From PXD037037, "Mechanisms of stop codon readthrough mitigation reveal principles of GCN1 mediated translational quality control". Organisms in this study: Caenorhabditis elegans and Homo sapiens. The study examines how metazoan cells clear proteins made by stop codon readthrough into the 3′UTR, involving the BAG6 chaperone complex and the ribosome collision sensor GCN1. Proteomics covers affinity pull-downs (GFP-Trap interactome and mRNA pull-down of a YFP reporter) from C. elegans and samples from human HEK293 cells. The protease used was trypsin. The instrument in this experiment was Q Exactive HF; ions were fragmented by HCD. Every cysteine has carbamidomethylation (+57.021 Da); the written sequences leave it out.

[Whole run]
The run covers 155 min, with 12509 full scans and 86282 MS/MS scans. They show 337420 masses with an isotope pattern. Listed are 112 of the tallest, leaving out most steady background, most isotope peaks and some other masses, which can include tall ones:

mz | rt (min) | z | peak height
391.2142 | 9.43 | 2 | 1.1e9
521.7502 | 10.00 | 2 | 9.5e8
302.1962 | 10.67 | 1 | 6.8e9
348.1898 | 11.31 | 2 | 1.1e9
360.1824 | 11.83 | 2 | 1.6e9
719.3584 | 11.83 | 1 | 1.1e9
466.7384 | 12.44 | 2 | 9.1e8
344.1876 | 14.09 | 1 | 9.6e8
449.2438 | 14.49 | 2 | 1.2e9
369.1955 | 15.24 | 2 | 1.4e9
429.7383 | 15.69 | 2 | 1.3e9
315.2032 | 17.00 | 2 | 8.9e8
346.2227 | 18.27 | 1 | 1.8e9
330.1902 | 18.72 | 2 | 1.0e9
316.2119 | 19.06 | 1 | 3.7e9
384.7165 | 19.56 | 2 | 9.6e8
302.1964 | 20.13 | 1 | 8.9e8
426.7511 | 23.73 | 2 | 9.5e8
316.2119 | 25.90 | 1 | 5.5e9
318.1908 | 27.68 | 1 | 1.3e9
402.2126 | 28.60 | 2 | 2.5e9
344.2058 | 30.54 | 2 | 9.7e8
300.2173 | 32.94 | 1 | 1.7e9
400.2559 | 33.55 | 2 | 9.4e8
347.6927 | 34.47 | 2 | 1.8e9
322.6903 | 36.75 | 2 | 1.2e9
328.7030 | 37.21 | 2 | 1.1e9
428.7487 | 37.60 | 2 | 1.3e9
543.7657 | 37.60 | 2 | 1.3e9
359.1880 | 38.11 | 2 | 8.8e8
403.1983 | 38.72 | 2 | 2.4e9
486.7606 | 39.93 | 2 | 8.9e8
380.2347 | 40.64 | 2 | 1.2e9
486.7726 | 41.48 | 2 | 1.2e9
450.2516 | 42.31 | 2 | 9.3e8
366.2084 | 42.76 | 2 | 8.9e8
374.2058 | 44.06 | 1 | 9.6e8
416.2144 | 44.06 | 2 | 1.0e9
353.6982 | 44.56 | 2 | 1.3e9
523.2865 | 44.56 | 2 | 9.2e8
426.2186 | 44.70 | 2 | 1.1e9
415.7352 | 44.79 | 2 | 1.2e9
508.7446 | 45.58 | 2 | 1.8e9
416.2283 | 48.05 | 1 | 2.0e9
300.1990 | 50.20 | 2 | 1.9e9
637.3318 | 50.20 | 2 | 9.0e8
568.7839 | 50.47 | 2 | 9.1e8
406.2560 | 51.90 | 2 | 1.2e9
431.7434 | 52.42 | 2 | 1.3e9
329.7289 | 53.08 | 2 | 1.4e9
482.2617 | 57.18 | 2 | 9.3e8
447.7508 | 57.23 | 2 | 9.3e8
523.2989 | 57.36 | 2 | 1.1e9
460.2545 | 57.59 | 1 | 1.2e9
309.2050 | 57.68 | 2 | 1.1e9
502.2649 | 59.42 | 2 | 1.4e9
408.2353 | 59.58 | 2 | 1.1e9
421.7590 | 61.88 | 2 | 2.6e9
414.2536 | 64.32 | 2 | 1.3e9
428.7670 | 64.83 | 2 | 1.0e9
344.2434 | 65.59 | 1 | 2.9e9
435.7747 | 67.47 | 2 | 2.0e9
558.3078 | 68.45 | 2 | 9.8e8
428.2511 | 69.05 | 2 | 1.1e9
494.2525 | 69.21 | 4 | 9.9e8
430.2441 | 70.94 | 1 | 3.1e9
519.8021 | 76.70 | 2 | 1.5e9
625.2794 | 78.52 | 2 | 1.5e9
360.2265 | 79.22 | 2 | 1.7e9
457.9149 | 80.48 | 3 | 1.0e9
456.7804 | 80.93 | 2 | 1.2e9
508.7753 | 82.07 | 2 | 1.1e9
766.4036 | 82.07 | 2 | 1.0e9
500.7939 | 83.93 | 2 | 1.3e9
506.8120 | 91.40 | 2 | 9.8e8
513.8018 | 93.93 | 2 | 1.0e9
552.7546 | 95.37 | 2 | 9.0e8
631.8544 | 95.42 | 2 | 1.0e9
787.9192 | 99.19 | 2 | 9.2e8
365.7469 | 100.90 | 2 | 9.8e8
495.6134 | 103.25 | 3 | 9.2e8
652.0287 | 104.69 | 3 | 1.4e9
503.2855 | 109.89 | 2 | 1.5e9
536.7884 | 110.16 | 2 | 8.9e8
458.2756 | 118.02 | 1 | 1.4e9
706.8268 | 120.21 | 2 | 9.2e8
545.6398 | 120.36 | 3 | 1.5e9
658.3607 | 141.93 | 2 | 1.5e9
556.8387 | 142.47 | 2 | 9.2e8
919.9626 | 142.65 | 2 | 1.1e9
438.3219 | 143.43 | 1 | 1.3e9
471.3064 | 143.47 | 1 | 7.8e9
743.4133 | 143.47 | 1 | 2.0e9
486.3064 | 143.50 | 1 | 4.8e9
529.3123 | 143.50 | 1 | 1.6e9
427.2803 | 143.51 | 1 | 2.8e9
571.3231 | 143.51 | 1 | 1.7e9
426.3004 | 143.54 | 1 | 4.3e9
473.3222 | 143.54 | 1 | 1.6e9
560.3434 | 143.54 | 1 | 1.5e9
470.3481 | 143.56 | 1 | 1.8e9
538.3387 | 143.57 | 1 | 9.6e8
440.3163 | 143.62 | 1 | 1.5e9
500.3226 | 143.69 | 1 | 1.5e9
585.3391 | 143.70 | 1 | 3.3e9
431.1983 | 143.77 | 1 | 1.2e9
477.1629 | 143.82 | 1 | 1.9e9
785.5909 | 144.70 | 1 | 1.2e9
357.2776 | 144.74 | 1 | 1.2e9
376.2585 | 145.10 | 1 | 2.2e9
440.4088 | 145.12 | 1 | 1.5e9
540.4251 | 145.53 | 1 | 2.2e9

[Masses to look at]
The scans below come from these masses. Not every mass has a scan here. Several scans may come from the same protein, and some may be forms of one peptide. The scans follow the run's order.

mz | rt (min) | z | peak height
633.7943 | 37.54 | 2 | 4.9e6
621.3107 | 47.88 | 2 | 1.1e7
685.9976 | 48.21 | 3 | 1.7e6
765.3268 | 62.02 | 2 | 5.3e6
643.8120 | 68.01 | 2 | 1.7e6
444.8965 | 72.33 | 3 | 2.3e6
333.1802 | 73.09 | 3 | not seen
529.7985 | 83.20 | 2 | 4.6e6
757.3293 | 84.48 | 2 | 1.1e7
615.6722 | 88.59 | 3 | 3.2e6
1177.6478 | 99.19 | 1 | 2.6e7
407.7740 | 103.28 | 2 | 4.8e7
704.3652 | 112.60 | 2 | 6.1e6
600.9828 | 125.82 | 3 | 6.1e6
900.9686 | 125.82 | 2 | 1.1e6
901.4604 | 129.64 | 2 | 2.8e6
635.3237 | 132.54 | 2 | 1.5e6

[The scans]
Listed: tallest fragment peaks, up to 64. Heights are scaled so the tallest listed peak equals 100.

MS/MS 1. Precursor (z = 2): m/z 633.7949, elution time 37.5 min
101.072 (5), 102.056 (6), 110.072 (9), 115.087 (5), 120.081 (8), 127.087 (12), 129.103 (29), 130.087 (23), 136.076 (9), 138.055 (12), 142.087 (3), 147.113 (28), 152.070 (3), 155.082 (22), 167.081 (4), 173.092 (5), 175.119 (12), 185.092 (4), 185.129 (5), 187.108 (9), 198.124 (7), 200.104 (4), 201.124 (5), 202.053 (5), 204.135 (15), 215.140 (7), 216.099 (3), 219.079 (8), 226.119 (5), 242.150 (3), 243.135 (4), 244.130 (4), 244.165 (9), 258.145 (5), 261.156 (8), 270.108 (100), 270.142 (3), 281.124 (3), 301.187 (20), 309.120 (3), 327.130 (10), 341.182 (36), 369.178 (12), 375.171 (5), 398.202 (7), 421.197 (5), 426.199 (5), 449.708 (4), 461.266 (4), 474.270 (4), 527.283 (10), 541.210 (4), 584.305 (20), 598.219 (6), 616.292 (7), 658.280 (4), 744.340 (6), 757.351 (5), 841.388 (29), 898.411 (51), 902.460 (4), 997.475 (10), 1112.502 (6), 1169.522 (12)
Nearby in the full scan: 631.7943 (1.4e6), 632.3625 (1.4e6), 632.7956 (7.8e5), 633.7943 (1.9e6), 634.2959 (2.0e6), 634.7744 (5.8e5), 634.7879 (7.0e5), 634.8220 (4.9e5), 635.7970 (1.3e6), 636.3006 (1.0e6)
Candidate sequences:
- PGDVGPCGPEGPK (confidence 99%)
Fragment annotation:
101.072 5 ?
102.056 6 E immonium
110.072 9 ?
115.087 5 ?
120.081 8 ?
127.087 12 a2
129.103 29 y1-H2O
130.087 23 y1-NH3
136.076 9 ?
138.055 12 ?
142.087 3 ?
147.113 28 y1
152.070 3 ?
155.082 22 b2
167.081 4 ?
173.092 5 ?
175.119 12 ?
185.092 4 ?
185.129 5 ?
187.108 9 ?
198.124 7 ?
200.104 4 ?
201.124 5 ?
202.053 5 ?
204.135 15 ?
215.140 7 ?
216.099 3 ?
219.079 8 ?
226.119 5 ?
242.150 3 ?
243.135 4 ?
244.130 4 ?
244.165 9 y2
258.145 5 ?
261.156 8 ?
270.108 100 b3
270.142 3 ?
281.124 3 ?
301.187 20 y3
309.120 3 ?
327.130 10 ?
341.182 36 a4
369.178 12 b4
375.171 5 ?
398.202 7 a5
421.197 5 y8(2+)
426.199 5 b5
449.708 4 y9(2+)
461.266 4 ?
474.270 4 ?
527.283 10 y5
541.210 4 int. PCGPE
584.305 20 y6
598.219 6 ?
616.292 7 ?
658.280 4 ?
744.340 6 y7
757.351 5 ?
841.388 29 y8
898.411 51 y9
902.460 4 ?
997.475 10 y10
1112.502 6 y11
1169.522 12 y12

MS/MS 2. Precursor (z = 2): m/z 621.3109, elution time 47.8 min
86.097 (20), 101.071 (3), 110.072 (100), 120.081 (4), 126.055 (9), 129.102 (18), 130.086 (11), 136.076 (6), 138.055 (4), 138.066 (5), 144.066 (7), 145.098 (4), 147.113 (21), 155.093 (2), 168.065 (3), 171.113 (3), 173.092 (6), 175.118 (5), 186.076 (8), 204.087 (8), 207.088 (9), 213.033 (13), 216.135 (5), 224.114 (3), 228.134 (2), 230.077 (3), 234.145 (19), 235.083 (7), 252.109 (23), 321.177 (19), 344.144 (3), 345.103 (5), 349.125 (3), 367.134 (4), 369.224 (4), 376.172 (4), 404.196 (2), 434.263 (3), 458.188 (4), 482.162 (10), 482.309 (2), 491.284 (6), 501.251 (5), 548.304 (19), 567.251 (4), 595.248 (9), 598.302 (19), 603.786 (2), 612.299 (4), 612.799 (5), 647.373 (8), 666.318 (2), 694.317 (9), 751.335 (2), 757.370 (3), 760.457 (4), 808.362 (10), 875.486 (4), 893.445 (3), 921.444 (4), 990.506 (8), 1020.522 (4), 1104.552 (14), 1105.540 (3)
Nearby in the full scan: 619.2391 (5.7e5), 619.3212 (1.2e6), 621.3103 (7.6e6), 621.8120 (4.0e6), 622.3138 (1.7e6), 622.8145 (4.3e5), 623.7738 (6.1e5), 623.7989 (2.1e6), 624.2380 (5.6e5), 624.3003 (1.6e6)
Candidate sequences:
- HNDDLVGGLSSK (confidence 99%)
Fragment annotation:
86.097 20 L/I immonium
101.071 3 ?
110.072 100 H immonium
120.081 4 ?
126.055 9 ?
129.102 18 y1-H2O
130.086 11 y1-NH3
136.076 6 ?
138.055 4 ?
138.066 5 ?
144.066 7 ?
145.098 4 ?
147.113 21 y1
155.093 2 ?
168.065 3 ?
171.113 3 int. GL
173.092 6 ?
175.118 5 ?
186.076 8 ?
204.087 8 ?
207.088 9 ?
213.033 13 ?
216.135 5 y2-H2O
224.114 3 a2
228.134 2 int. GGL
230.077 3 int. ND
234.145 19 y2
235.083 7 b2-NH3
252.109 23 b2
321.177 19 y3
344.144 3 int. DDL
345.103 5 int. NDD
349.125 3 b3-H2O
367.134 4 b3
369.224 4 ?
376.172 4 b7(2+)
404.196 2 ?
434.263 3 y4
458.188 4 int. NDDL
482.162 10 b4
482.309 2 ?
491.284 6 y5
501.251 5 ?
548.304 19 y6
567.251 4 a5
595.248 9 b5
598.302 19 ?
603.786 2 ?
612.299 4 precursor-H2O(2+)
612.799 5 precursor-NH3(2+)
647.373 8 y7
666.318 2 a6
694.317 9 b6
751.335 2 b7
757.370 3 ?
760.457 4 y8
808.362 10 b8
875.486 4 y9
893.445 3 a9
921.444 4 b9
990.506 8 y10
1020.522 4 ?
1104.552 14 y11
1105.540 3 ?

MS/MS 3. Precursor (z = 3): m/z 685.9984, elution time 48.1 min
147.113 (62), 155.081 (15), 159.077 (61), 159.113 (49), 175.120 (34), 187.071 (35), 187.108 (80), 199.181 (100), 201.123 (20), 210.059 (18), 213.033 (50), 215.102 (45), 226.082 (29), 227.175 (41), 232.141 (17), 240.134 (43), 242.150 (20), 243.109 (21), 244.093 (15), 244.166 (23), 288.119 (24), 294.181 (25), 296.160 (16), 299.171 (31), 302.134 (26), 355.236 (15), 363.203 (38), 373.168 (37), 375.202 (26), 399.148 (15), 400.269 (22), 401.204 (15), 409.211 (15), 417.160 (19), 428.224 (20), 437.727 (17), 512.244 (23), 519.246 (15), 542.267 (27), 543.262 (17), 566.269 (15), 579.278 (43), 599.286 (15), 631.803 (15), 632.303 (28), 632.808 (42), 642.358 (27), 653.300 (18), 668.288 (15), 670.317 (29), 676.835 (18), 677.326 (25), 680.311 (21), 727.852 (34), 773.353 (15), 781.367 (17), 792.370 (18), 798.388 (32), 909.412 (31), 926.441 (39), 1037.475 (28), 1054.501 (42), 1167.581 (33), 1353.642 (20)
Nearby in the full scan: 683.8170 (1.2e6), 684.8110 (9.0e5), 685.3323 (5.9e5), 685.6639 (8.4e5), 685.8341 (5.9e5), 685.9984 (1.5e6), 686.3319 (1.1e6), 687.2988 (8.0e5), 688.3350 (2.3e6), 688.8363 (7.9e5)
Candidate sequences:
- ASVDVETGEIQQQQNSGHK at M+1 (confidence 99%)
Fragment annotation:
147.113 62 y1
155.081 15 ?
159.077 61 b2
159.113 49 ?
175.120 34 ?
187.071 35 ?
187.108 80 ?
199.181 100 ?
201.123 20 ?
210.059 18 ?
213.033 50 ?
215.102 45 ?
226.082 29 ?
227.175 41 ?
232.141 17 ?
240.134 43 b3-H2O
242.150 20 ?
243.109 21 ?
244.093 15 ?
244.166 23 ?
288.119 24 int. ETG
294.181 25 ?
296.160 16 ?
299.171 31 ?
302.134 26 int. SVD
355.236 15 ?
363.203 38 ?
373.168 37 b4
375.202 26 ?
399.148 15 ?
400.269 22 ?
401.204 15 int. SVDV
409.211 15 ?
417.160 19 int. ETGE
428.224 20 y4
437.727 17 ?
512.244 23 ?
519.246 15 y9-NH3(2+)
542.267 27 y5
543.262 17 ?
566.269 15 ?
579.278 43 ?
599.286 15 ?
631.803 15 ?
632.303 28 ?
632.808 42 ?
642.358 27 ?
653.300 18 y6-NH3
668.288 15 ?
670.317 29 y6
676.835 18 ?
677.326 25 y12(2+)
680.311 21 ?
727.852 34 y13(2+)
773.353 15 ?
781.367 17 ?
792.370 18 y14(2+)
798.388 32 y7
909.412 31 y8-NH3
926.441 39 y8
1037.475 28 y9-NH3
1054.501 42 y9
1167.581 33 y10
1353.642 20 y12

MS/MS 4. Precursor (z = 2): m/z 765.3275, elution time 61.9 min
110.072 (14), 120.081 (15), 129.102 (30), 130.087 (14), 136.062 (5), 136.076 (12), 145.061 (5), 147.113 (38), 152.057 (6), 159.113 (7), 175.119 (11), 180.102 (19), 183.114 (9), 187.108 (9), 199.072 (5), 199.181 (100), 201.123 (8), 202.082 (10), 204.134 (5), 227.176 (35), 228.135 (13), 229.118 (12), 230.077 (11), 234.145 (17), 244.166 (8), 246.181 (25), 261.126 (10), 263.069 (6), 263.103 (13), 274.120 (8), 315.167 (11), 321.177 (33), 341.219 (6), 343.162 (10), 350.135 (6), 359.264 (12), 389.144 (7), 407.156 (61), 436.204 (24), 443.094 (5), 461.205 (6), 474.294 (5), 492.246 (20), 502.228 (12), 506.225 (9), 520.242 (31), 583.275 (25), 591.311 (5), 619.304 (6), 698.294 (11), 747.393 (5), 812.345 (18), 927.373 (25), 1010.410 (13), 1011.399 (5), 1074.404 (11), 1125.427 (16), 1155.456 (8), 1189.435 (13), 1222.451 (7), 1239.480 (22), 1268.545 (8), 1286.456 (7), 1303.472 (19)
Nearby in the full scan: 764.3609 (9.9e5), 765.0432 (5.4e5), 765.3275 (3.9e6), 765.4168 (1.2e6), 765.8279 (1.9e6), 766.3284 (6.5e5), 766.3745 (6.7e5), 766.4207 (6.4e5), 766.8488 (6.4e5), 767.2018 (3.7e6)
Candidate sequences:
- LLNDM(ox)DNDFDSSK (confidence 99%)
Fragment annotation:
110.072 14 ?
120.081 15 F immonium
129.102 30 y1-H2O
130.087 14 y1-NH3
136.062 5 ?
136.076 12 ?
145.061 5 ?
147.113 38 y1
152.057 6 ?
159.113 7 ?
175.119 11 ?
180.102 19 ?
183.114 9 ?
187.108 9 ?
199.072 5 ?
199.181 100 a2
201.123 8 ?
202.082 10 int. ND-CO
204.134 5 ?
227.176 35 b2
228.135 13 int. LN
229.118 12 ?
230.077 11 int. ND
234.145 17 y2
244.166 8 ?
246.181 25 ?
261.126 10 ?
263.069 6 int. DM(ox)
263.103 13 int. DF
274.120 8 ?
315.167 11 ?
321.177 33 y3
341.219 6 b3
343.162 10 int. LND
350.135 6 int. FDS
359.264 12 ?
389.144 7 ?
407.156 61 ?
436.204 24 y4
443.094 5 ?
461.205 6 ?
474.294 5 ?
492.246 20 ?
502.228 12 ?
506.225 9 ?
520.242 31 ?
583.275 25 y5
591.311 5 ?
619.304 6 ?
698.294 11 y6
747.393 5 ?
812.345 18 y7
927.373 25 y8
1010.410 13 y9-CH4SO
1011.399 5 ?
1074.404 11 y9
1125.427 16 y10-CH4SO
1155.456 8 ?
1189.435 13 y10
1222.451 7 ?
1239.480 22 y11-CH4SO
1268.545 8 ?
1286.456 7 y11-NH3
1303.472 19 y11

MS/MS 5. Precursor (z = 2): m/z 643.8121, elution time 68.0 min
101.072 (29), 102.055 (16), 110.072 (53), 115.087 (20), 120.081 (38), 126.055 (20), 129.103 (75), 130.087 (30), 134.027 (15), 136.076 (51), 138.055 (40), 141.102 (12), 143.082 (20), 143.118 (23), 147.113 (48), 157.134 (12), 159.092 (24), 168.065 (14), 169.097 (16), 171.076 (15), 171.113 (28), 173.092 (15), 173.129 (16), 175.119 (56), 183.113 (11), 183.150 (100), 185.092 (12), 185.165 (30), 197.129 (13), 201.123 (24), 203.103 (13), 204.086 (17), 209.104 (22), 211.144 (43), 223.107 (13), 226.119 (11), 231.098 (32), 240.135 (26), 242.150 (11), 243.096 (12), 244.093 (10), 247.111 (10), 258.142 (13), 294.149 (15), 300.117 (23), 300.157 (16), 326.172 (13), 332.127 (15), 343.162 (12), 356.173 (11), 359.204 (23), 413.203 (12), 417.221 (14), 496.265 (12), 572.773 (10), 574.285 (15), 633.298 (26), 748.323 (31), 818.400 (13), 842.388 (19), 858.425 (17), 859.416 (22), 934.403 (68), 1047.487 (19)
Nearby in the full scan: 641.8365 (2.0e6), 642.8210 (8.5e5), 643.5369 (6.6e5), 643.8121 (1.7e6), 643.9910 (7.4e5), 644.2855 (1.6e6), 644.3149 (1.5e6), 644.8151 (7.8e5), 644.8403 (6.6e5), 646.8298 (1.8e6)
Candidate sequences:
- AAPLWDTDNQR (confidence 99%)
Fragment annotation:
101.072 29 Q immonium
102.055 16 ?
110.072 53 ?
115.087 20 a2
120.081 38 ?
126.055 20 ?
129.103 75 ?
130.087 30 ?
134.027 15 ?
136.076 51 ?
138.055 40 ?
141.102 12 ?
143.082 20 b2
143.118 23 ?
147.113 48 ?
157.134 12 ?
159.092 24 W immonium
168.065 14 ?
169.097 16 ?
171.076 15 ?
171.113 28 ?
173.092 15 ?
173.129 16 ?
175.119 56 y1
183.113 11 ?
183.150 100 ?
185.092 12 ?
185.165 30 ?
197.129 13 ?
201.123 24 ?
203.103 13 ?
204.086 17 ?
209.104 22 ?
211.144 43 ?
223.107 13 ?
226.119 11 ?
231.098 32 ?
240.135 26 b3
242.150 11 ?
243.096 12 ?
244.093 10 ?
247.111 10 ?
258.142 13 ?
294.149 15 ?
300.117 23 ?
300.157 16 ?
326.172 13 ?
332.127 15 ?
343.162 12 ?
356.173 11 ?
359.204 23 ?
413.203 12 ?
417.221 14 y3
496.265 12 ?
572.773 10 y9(2+)
574.285 15 ?
633.298 26 y5
748.323 31 y6
818.400 13 ?
842.388 19 ?
858.425 17 ?
859.416 22 ?
934.403 68 y7
1047.487 19 y8

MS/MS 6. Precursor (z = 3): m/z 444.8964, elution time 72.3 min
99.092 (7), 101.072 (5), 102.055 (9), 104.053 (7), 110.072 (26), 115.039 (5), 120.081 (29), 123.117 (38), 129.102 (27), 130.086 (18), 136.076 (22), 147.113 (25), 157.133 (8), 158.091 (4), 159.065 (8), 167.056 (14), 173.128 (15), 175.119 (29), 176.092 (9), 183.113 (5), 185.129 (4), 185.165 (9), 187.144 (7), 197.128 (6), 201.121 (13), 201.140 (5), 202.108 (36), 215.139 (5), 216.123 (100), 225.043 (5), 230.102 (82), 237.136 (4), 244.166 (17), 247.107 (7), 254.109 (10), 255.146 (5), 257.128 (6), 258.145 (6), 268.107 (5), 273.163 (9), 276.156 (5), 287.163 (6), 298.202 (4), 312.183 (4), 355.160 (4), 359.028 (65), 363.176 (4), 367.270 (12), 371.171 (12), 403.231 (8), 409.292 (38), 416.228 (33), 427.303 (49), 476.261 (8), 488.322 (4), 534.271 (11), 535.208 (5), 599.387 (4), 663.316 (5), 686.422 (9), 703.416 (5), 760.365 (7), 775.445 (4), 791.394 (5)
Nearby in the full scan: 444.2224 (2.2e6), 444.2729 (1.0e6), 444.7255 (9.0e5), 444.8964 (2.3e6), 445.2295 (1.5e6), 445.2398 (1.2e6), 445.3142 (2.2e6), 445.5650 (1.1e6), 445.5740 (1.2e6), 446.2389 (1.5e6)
Candidate sequences:
- APHGIPPEMLDR (confidence 90%)
Fragment annotation:
99.092 7 ?
101.072 5 ?
102.055 9 E immonium
104.053 7 M immonium
110.072 26 H immonium
115.039 5 ?
120.081 29 ?
123.117 38 ?
129.102 27 ?
130.086 18 ?
136.076 22 ?
147.113 25 ?
157.133 8 ?
158.091 4 y1-NH3
159.065 8 ?
167.056 14 ?
173.128 15 ?
175.119 29 y1
176.092 9 ?
183.113 5 ?
185.129 4 ?
185.165 9 ?
187.144 7 ?
197.128 6 ?
201.121 13 ?
201.140 5 ?
202.108 36 ?
215.139 5 ?
216.123 100 ?
225.043 5 ?
230.102 82 ?
237.136 4 ?
244.166 17 ?
247.107 7 ?
254.109 10 ?
255.146 5 ?
257.128 6 ?
258.145 6 ?
268.107 5 ?
273.163 9 ?
276.156 5 ?
287.163 6 b6(2+)
298.202 4 ?
312.183 4 ?
355.160 4 ?
359.028 65 ?
363.176 4 b4
367.270 12 ?
371.171 12 ?
403.231 8 y3
409.292 38 ?
416.228 33 ?
427.303 49 ?
476.261 8 b5
488.322 4 ?
534.271 11 y4
535.208 5 ?
599.387 4 ?
663.316 5 y5
686.422 9 ?
703.416 5 ?
760.365 7 y6
775.445 4 ?
791.394 5 ?

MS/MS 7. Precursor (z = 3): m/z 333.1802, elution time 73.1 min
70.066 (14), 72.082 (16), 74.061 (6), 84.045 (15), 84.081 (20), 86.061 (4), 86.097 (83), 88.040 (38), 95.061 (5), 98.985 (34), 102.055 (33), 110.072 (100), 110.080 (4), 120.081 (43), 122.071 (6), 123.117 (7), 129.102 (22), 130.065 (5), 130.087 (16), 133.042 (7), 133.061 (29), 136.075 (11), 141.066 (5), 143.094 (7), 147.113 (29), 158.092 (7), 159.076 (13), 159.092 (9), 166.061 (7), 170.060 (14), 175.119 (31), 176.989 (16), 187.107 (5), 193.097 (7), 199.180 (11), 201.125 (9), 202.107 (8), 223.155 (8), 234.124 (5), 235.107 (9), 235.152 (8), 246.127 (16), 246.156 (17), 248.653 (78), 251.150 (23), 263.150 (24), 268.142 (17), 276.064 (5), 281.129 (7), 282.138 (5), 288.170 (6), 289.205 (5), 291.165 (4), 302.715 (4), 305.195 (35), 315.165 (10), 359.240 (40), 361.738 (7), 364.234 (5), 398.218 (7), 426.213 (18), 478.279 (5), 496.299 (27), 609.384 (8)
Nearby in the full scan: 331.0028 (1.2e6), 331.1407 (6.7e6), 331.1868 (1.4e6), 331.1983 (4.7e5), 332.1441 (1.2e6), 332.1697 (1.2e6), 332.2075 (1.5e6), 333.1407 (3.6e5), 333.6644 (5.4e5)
Candidate sequences:
- DCLLHLAR (confidence 99%)
Fragment annotation:
70.066 14 ?
72.082 16 ?
74.061 6 ?
84.045 15 ?
84.081 20 ?
86.061 4 ?
86.097 83 L/I immonium
88.040 38 a1
95.061 5 ?
98.985 34 ?
102.055 33 ?
110.072 100 H immonium
110.080 4 ?
120.081 43 ?
122.071 6 ?
123.117 7 ?
129.102 22 ?
130.065 5 ?
130.087 16 ?
133.042 7 C(cam) immonium
133.061 29 ?
136.075 11 ?
141.066 5 ?
143.094 7 ?
147.113 29 ?
158.092 7 y1-NH3
159.076 13 ?
159.092 9 ?
166.061 7 ?
170.060 14 ?
175.119 31 y1
176.989 16 ?
187.107 5 ?
193.097 7 ?
199.180 11 ?
201.125 9 ?
202.107 8 ?
223.155 8 int. LH-CO
234.124 5 ?
235.107 9 ?
235.152 8 ?
246.127 16 ?
246.156 17 y2
248.653 78 y4(2+)
251.150 23 int. LH
263.150 24 ?
268.142 17 ?
276.064 5 b2
281.129 7 ?
282.138 5 ?
288.170 6 ?
289.205 5 ?
291.165 4 ?
302.715 4 ?
305.195 35 y5(2+)
315.165 10 ?
359.240 40 y3
361.738 7 y6(2+)
364.234 5 int. LLH
398.218 7 ?
426.213 18 ?
478.279 5 ?
496.299 27 y4
609.384 8 y5

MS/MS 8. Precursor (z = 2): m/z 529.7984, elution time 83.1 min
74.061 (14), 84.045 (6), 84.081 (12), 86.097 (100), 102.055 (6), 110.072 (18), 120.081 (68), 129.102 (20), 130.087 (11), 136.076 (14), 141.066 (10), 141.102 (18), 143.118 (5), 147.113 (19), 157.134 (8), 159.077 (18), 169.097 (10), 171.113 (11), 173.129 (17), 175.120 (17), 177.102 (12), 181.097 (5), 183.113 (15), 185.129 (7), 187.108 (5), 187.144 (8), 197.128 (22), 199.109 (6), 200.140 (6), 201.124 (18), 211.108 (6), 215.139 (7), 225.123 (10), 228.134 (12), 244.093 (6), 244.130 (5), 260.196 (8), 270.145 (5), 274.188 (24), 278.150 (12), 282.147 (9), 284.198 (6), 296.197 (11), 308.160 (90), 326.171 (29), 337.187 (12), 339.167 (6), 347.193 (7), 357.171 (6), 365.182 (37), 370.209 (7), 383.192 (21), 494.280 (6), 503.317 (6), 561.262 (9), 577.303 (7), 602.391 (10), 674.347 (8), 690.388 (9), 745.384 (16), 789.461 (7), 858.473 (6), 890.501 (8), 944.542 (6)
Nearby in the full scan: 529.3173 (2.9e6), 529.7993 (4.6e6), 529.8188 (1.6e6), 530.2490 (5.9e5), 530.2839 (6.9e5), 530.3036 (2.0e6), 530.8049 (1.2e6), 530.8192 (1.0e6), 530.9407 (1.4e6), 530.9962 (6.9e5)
Candidate sequences:
- VTIAIGDDVR (confidence 99%)
Fragment annotation:
74.061 14 T immonium
84.045 6 ?
84.081 12 ?
86.097 100 L/I immonium
102.055 6 ?
110.072 18 ?
120.081 68 ?
129.102 20 ?
130.087 11 ?
136.076 14 ?
141.066 10 ?
141.102 18 ?
143.118 5 ?
147.113 19 ?
157.134 8 ?
159.077 18 ?
169.097 10 ?
171.113 11 ?
173.129 17 a2
175.120 17 y1
177.102 12 ?
181.097 5 ?
183.113 15 b2-H2O
185.129 7 ?
187.108 5 ?
187.144 8 ?
197.128 22 ?
199.109 6 ?
200.140 6 ?
201.124 18 b2
211.108 6 ?
215.139 7 ?
225.123 10 ?
228.134 12 ?
244.093 6 ?
244.130 5 ?
260.196 8 ?
270.145 5 ?
274.188 24 y2
278.150 12 ?
282.147 9 ?
284.198 6 ?
296.197 11 b3-H2O
308.160 90 ?
326.171 29 ?
337.187 12 ?
339.167 6 ?
347.193 7 ?
357.171 6 ?
365.182 37 ?
370.209 7 ?
383.192 21 ?
494.280 6 ?
503.317 6 ?
561.262 9 y5
577.303 7 ?
602.391 10 ?
674.347 8 y6
690.388 9 ?
745.384 16 y7
789.461 7 ?
858.473 6 y8
890.501 8 ?
944.542 6 ?

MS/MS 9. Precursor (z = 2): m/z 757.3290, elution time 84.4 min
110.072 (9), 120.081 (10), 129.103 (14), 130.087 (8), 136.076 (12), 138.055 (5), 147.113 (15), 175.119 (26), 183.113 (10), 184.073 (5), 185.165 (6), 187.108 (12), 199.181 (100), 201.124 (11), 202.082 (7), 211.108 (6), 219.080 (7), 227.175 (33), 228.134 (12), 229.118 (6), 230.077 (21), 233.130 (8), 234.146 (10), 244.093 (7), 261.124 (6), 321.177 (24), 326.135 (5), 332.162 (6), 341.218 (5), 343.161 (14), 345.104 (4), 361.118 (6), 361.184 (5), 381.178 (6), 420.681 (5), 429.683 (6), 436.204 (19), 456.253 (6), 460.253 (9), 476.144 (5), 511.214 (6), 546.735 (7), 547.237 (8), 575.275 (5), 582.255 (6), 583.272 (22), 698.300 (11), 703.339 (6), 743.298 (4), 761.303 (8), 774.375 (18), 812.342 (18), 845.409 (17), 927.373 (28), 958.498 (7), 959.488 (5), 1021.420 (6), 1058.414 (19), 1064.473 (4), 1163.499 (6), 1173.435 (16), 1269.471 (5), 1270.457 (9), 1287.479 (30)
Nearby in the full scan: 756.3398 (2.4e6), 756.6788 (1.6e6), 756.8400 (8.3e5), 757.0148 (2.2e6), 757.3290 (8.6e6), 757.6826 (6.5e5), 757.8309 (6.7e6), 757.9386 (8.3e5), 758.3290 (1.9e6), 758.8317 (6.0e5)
Relative to scan 4, this peptide measures about 16.00 Da lighter. Shared peaks include that scan's y1, y2, y3, y4, y5, y6, y7 and y8. Moved by the same mass: that scan's y9 to 1058.414, y10 to 1173.435, y11 to 1287.479.
Candidate sequences:
- LLNDMDNDFDSSK (confidence 99%)
Fragment annotation:
110.072 9 ?
120.081 10 F immonium
129.103 14 y1-H2O
130.087 8 y1-NH3
136.076 12 ?
138.055 5 ?
147.113 15 y1
175.119 26 ?
183.113 10 ?
184.073 5 ?
185.165 6 ?
187.108 12 ?
199.181 100 a2
201.124 11 ?
202.082 7 int. ND-CO
211.108 6 ?
219.080 7 ?
227.175 33 b2
228.134 12 int. LN
229.118 6 ?
230.077 21 int. ND
233.130 8 ?
234.146 10 y2
244.093 7 ?
261.124 6 ?
321.177 24 y3
326.135 5 ?
332.162 6 ?
341.218 5 b3
343.161 14 int. LND
345.104 4 int. DND
361.118 6 int. NDM
361.184 5 ?
381.178 6 ?
420.681 5 ?
429.683 6 ?
436.204 19 y4
456.253 6 ?
460.253 9 ?
476.144 5 int. NDMD
511.214 6 ?
546.735 7 ?
547.237 8 ?
575.275 5 ?
582.255 6 ?
583.272 22 y5
698.300 11 y6
703.339 6 ?
743.298 4 ?
761.303 8 ?
774.375 18 ?
812.342 18 y7
845.409 17 ?
927.373 28 y8
958.498 7 ?
959.488 5 ?
1021.420 6 ?
1058.414 19 y9
1064.473 4 ?
1163.499 6 ?
1173.435 16 y10
1269.471 5 y11-H2O
1270.457 9 y11-NH3
1287.479 30 y11
Apparently also in the isolation window: ADRDESSPYAAM(ox)LAAQDVADR, 3+, precursor 756.68. Ions: y1 175.119, y3 361.184, y4 460.253, y5 575.275, y6 703.339, b7 761.303, y7 774.375, y8 845.409, y9 958.498, b9 1021.420, b11 1163.499

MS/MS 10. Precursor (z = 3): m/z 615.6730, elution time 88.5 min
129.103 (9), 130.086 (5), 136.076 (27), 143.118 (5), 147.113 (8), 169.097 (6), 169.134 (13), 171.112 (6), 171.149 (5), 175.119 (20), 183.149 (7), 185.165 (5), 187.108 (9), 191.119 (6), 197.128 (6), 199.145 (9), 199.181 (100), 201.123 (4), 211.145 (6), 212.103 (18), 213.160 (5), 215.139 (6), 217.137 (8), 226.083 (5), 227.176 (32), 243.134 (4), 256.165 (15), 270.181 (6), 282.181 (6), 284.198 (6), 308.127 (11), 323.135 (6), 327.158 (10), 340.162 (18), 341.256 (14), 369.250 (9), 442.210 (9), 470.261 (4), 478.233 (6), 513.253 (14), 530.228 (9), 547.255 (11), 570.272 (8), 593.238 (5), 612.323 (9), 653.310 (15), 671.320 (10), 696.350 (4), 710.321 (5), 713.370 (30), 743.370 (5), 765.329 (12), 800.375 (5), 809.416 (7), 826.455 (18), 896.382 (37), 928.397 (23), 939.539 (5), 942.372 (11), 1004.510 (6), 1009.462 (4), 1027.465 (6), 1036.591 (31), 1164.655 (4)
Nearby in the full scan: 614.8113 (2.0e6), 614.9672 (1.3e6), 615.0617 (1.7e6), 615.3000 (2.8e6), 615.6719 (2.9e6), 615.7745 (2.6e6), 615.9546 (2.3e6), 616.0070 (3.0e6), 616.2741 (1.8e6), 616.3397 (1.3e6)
Candidate sequences:
- ILENPNQPLITVSNHR (confidence 99%)
Fragment annotation:
129.103 9 ?
130.086 5 ?
136.076 27 ?
143.118 5 ?
147.113 8 ?
169.097 6 ?
169.134 13 ?
171.112 6 ?
171.149 5 ?
175.119 20 y1
183.149 7 ?
185.165 5 ?
187.108 9 ?
191.119 6 ?
197.128 6 ?
199.145 9 ?
199.181 100 a2
201.123 4 ?
211.145 6 ?
212.103 18 ?
213.160 5 ?
215.139 6 ?
217.137 8 ?
226.083 5 ?
227.176 32 b2
243.134 4 ?
256.165 15 ?
270.181 6 ?
282.181 6 ?
284.198 6 ?
308.127 11 ?
323.135 6 ?
327.158 10 ?
340.162 18 int. PNQ
341.256 14 ?
369.250 9 ?
442.210 9 ?
470.261 4 b4
478.233 6 ?
513.253 14 y4
530.228 9 ?
547.255 11 ?
570.272 8 ?
593.238 5 ?
612.323 9 y5
653.310 15 ?
671.320 10 ?
696.350 4 y6-NH3
710.321 5 ?
713.370 30 y6
743.370 5 ?
765.329 12 ?
800.375 5 ?
809.416 7 b7
826.455 18 y7
896.382 37 ?
928.397 23 ?
939.539 5 y8
942.372 11 ?
1004.510 6 ?
1009.462 4 ?
1027.465 6 ?
1036.591 31 y9
1164.655 4 y10

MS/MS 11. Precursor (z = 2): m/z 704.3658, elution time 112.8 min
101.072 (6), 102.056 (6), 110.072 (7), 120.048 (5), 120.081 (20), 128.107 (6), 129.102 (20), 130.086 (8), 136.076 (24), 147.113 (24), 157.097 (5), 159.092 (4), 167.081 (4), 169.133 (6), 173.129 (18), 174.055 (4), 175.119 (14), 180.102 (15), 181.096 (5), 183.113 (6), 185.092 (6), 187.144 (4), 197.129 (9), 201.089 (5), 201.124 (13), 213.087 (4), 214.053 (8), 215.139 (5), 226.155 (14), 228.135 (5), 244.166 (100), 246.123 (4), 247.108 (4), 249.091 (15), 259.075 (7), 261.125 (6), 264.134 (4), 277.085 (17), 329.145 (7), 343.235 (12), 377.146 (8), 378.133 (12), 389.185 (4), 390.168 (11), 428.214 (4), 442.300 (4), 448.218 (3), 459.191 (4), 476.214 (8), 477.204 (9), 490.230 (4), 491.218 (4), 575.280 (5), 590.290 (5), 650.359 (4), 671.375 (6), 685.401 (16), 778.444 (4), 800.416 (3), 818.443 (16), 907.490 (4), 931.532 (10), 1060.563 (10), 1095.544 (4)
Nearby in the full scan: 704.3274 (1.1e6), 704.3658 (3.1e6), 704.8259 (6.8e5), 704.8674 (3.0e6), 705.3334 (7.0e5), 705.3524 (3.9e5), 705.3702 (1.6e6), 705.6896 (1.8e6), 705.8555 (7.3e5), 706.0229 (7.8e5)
Candidate sequences:
- VTM(ox)ELFNDVVPK (confidence 99%)
Fragment annotation:
101.072 6 ?
102.056 6 E immonium
110.072 7 ?
120.048 5 ?
120.081 20 F immonium
128.107 6 ?
129.102 20 y1-H2O
130.086 8 y1-NH3
136.076 24 ?
147.113 24 y1
157.097 5 ?
159.092 4 ?
167.081 4 ?
169.133 6 int. VP-CO
173.129 18 a2
174.055 4 ?
175.119 14 ?
180.102 15 ?
181.096 5 ?
183.113 6 b2-H2O
185.092 6 ?
187.144 4 ?
197.129 9 int. VP
201.089 5 ?
201.124 13 b2
213.087 4 ?
214.053 8 ?
215.139 5 ?
226.155 14 y2-H2O
228.135 5 ?
244.166 100 y2
246.123 4 ?
247.108 4 ?
249.091 15 int. TM(ox)
259.075 7 int. M(ox)E-H2O
261.125 6 ?
264.134 4 ?
277.085 17 int. M(ox)E
329.145 7 int. NDV
343.235 12 y3
377.146 8 int. FND
378.133 12 int. TM(ox)E
389.185 4 ?
390.168 11 int. M(ox)EL
428.214 4 int. NDVV
442.300 4 y4
448.218 3 ?
459.191 4 b4-H2O
476.214 8 int. FNDV
477.204 9 b4
490.230 4 int. LFND
491.218 4 int. TM(ox)EL
575.280 5 ?
590.290 5 b5
650.359 4 ?
671.375 6 y6
685.401 16 ?
778.444 4 ?
800.416 3 y7-H2O
818.443 16 y7
907.490 4 ?
931.532 10 y8
1060.563 10 y9
1095.544 4 ?

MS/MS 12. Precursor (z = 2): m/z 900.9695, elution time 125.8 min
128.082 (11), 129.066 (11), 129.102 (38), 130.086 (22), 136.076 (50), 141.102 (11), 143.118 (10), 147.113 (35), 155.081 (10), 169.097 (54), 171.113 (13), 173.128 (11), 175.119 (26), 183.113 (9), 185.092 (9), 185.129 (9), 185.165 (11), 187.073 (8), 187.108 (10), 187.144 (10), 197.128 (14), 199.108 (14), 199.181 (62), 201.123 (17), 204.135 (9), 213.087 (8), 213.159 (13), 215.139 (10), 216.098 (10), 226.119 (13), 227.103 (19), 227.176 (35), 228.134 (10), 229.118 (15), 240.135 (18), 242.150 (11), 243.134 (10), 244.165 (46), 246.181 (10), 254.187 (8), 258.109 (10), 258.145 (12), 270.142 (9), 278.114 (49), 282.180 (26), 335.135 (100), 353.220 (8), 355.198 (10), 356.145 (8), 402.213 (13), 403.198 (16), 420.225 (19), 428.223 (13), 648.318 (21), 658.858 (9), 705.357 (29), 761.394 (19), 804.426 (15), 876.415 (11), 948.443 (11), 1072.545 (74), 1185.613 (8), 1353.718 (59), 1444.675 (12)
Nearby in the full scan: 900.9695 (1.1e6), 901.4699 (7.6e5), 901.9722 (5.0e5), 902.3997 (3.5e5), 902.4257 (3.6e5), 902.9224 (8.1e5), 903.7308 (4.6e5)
Candidate sequences:
- YNGIPAIPVDIGYHSGK (confidence 99%)
Fragment annotation:
128.082 11 ?
129.066 11 ?
129.102 38 y1-H2O
130.086 22 y1-NH3
136.076 50 Y immonium
141.102 11 ?
143.118 10 ?
147.113 35 y1
155.081 10 ?
169.097 54 ?
171.113 13 ?
173.128 11 ?
175.119 26 ?
183.113 9 ?
185.092 9 ?
185.129 9 ?
185.165 11 ?
187.073 8 ?
187.108 10 y2-NH3
187.144 10 ?
197.128 14 ?
199.108 14 ?
199.181 62 ?
201.123 17 ?
204.135 9 y2
213.087 8 ?
213.159 13 ?
215.139 10 ?
216.098 10 ?
226.119 13 ?
227.103 19 ?
227.176 35 ?
228.134 10 ?
229.118 15 ?
240.135 18 ?
242.150 11 ?
243.134 10 ?
244.165 46 ?
246.181 10 ?
254.187 8 ?
258.109 10 ?
258.145 12 ?
270.142 9 ?
278.114 49 b2
282.180 26 int. IPA
335.135 100 b3
353.220 8 ?
355.198 10 ?
356.145 8 ?
402.213 13 ?
403.198 16 ?
420.225 19 ?
428.223 13 y4
648.318 21 y6
658.858 9 ?
705.357 29 ?
761.394 19 y7
804.426 15 ?
876.415 11 y8
948.443 11 ?
1072.545 74 y10
1185.613 8 y11
1353.718 59 y13
1444.675 12 ?

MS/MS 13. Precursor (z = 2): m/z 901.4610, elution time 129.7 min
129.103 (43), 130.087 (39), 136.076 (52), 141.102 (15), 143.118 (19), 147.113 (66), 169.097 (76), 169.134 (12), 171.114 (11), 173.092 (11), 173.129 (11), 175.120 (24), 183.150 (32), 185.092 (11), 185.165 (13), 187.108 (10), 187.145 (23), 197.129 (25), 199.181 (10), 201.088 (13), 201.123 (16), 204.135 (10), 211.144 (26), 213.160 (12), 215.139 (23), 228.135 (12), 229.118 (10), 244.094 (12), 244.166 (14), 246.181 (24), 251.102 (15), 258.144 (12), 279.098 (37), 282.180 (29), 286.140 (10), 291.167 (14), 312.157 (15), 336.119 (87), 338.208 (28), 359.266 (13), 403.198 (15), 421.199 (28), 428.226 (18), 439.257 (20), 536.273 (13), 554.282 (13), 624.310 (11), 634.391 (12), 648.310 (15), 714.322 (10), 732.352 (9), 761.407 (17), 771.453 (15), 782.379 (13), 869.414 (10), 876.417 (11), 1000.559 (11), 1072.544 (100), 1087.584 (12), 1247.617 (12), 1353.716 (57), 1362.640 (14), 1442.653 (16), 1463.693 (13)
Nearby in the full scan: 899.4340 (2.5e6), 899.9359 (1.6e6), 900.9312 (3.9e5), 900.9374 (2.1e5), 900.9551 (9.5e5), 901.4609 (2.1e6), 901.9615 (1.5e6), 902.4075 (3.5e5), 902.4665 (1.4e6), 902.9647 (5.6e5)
Relative to scan 12, the neutral mass is about 0.98 Da heavier. Shared peaks include scan 12's y1, y2, y4, y6, y8, y10 and y13. Moved by the same mass: that scan's b2 to 279.098, b3 to 336.119.
Candidate sequences:
- YN(deam)GIPAIPVDIGYHSGK (confidence 98%)
Fragment annotation:
129.103 43 y1-H2O
130.087 39 y1-NH3
136.076 52 Y immonium
141.102 15 ?
143.118 19 ?
147.113 66 y1
169.097 76 ?
169.134 12 ?
171.114 11 ?
173.092 11 ?
173.129 11 ?
175.120 24 ?
183.150 32 ?
185.092 11 ?
185.165 13 ?
187.108 10 y2-NH3
187.145 23 ?
197.129 25 ?
199.181 10 ?
201.088 13 ?
201.123 16 ?
204.135 10 y2
211.144 26 ?
213.160 12 ?
215.139 23 ?
228.135 12 ?
229.118 10 ?
244.094 12 ?
244.166 14 ?
246.181 24 ?
251.102 15 a2
258.144 12 ?
279.098 37 b2
282.180 29 int. IPA
286.140 10 int. N(deam)GI
291.167 14 y3
312.157 15 int. PVD
336.119 87 b3
338.208 28 ?
359.266 13 ?
403.198 15 ?
421.199 28 ?
428.226 18 y4
439.257 20 ?
536.273 13 ?
554.282 13 ?
624.310 11 ?
634.391 12 ?
648.310 15 y6
714.322 10 ?
732.352 9 ?
761.407 17 ?
771.453 15 ?
782.379 13 ?
869.414 10 ?
876.417 11 y8
1000.559 11 ?
1072.544 100 y10
1087.584 12 ?
1247.617 12 ?
1353.716 57 y13
1362.640 14 ?
1442.653 16 ?
1463.693 13 ?

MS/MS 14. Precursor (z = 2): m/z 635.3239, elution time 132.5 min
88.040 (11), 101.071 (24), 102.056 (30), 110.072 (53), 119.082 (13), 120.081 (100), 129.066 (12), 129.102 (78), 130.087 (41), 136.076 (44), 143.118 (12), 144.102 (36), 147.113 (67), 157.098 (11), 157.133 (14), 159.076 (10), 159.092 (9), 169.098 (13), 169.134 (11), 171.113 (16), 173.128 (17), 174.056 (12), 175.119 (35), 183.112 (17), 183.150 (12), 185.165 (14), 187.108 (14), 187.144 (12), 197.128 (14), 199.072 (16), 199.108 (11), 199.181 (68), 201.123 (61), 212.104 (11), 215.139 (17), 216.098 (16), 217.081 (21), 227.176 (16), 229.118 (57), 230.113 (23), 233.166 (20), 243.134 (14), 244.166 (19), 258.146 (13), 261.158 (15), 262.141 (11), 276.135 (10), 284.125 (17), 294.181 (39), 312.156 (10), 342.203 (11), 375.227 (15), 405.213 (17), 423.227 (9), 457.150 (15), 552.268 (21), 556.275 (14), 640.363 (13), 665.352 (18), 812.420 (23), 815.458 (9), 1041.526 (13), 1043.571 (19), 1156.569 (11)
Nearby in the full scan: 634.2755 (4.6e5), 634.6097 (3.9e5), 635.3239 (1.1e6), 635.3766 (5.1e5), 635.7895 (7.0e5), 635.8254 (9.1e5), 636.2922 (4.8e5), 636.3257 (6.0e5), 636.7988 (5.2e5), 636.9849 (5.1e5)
Candidate sequences:
- IDTQFLEEFK (confidence 99%)
Fragment annotation:
88.040 11 D immonium
101.071 24 Q immonium
102.056 30 E immonium
110.072 53 ?
119.082 13 ?
120.081 100 F immonium
129.066 12 ?
129.102 78 y1-H2O
130.087 41 y1-NH3
136.076 44 ?
143.118 12 ?
144.102 36 ?
147.113 67 y1
157.098 11 ?
157.133 14 ?
159.076 10 ?
159.092 9 ?
169.098 13 ?
169.134 11 ?
171.113 16 ?
173.128 17 ?
174.056 12 ?
175.119 35 ?
183.112 17 ?
183.150 12 ?
185.165 14 ?
187.108 14 ?
187.144 12 ?
197.128 14 ?
199.072 16 ?
199.108 11 ?
199.181 68 ?
201.123 61 a2
212.104 11 ?
215.139 17 ?
216.098 16 ?
217.081 21 ?
227.176 16 ?
229.118 57 b2
230.113 23 ?
233.166 20 ?
243.134 14 ?
244.166 19 ?
258.146 13 ?
261.158 15 ?
262.141 11 ?
276.135 10 ?
284.125 17 ?
294.181 39 y2
312.156 10 b3-H2O
342.203 11 ?
375.227 15 ?
405.213 17 y3-H2O
423.227 9 y3
457.150 15 ?
552.268 21 y4
556.275 14 ?
640.363 13 ?
665.352 18 y5
812.420 23 y6
815.458 9 ?
1041.526 13 y8
1043.571 19 ?
1156.569 11 ?

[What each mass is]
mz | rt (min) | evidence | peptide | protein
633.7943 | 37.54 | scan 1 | PGDVGPCGPEGPK | col-184
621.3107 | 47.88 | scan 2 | HNDDLVGGLSSK | nbet-1
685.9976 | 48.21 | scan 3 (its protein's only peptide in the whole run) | ASVDVETGEIQQQQNSGHK at M+1 | aakg-1 (rests on one peptide)
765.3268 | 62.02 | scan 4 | LLNDM(ox)DNDFDSSK | nbet-1
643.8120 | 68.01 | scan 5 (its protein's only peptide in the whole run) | AAPLWDTDNQR | aakg-1 (rests on one peptide)
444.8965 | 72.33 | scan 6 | APHGIPPEMLDR | ruvb-1
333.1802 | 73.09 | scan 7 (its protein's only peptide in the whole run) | DCLLHLAR | ifp-1 (rests on one peptide)
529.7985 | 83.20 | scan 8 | VTIAIGDDVR | nbet-1
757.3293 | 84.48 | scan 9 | LLNDMDNDFDSSK | nbet-1
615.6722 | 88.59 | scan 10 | ILENPNQPLITVSNHR | acl-3
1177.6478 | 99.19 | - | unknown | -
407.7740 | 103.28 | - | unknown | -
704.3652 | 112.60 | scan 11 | VTM(ox)ELFNDVVPK | cyn-1
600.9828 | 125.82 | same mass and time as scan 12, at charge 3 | YNGIPAIPVDIGYHSGK | HIG1 domain-containing protein (Q21524)
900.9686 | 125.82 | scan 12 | YNGIPAIPVDIGYHSGK | HIG1 domain-containing protein (Q21524)
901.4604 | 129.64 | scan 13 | YN(deam)GIPAIPVDIGYHSGK | HIG1 domain-containing protein (Q21524)
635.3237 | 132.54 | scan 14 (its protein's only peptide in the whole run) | IDTQFLEEFK | ELM2 domain-containing protein (Q9N3Y3) (rests on one peptide)

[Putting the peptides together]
- Scans 2, 4, 8 and 9: 3 peptides of BET1 homolog (nbet-1, G5EEU1). These scans cover residues 21-32, 39-48 and 53-65 of its 107 residues.
- Scans 3 and 5: 2 peptides of CBS domain-containing protein (aakg-1, A0A1T5HUK9). These scans cover residues 24-42 and 468-478 of its 801 residues.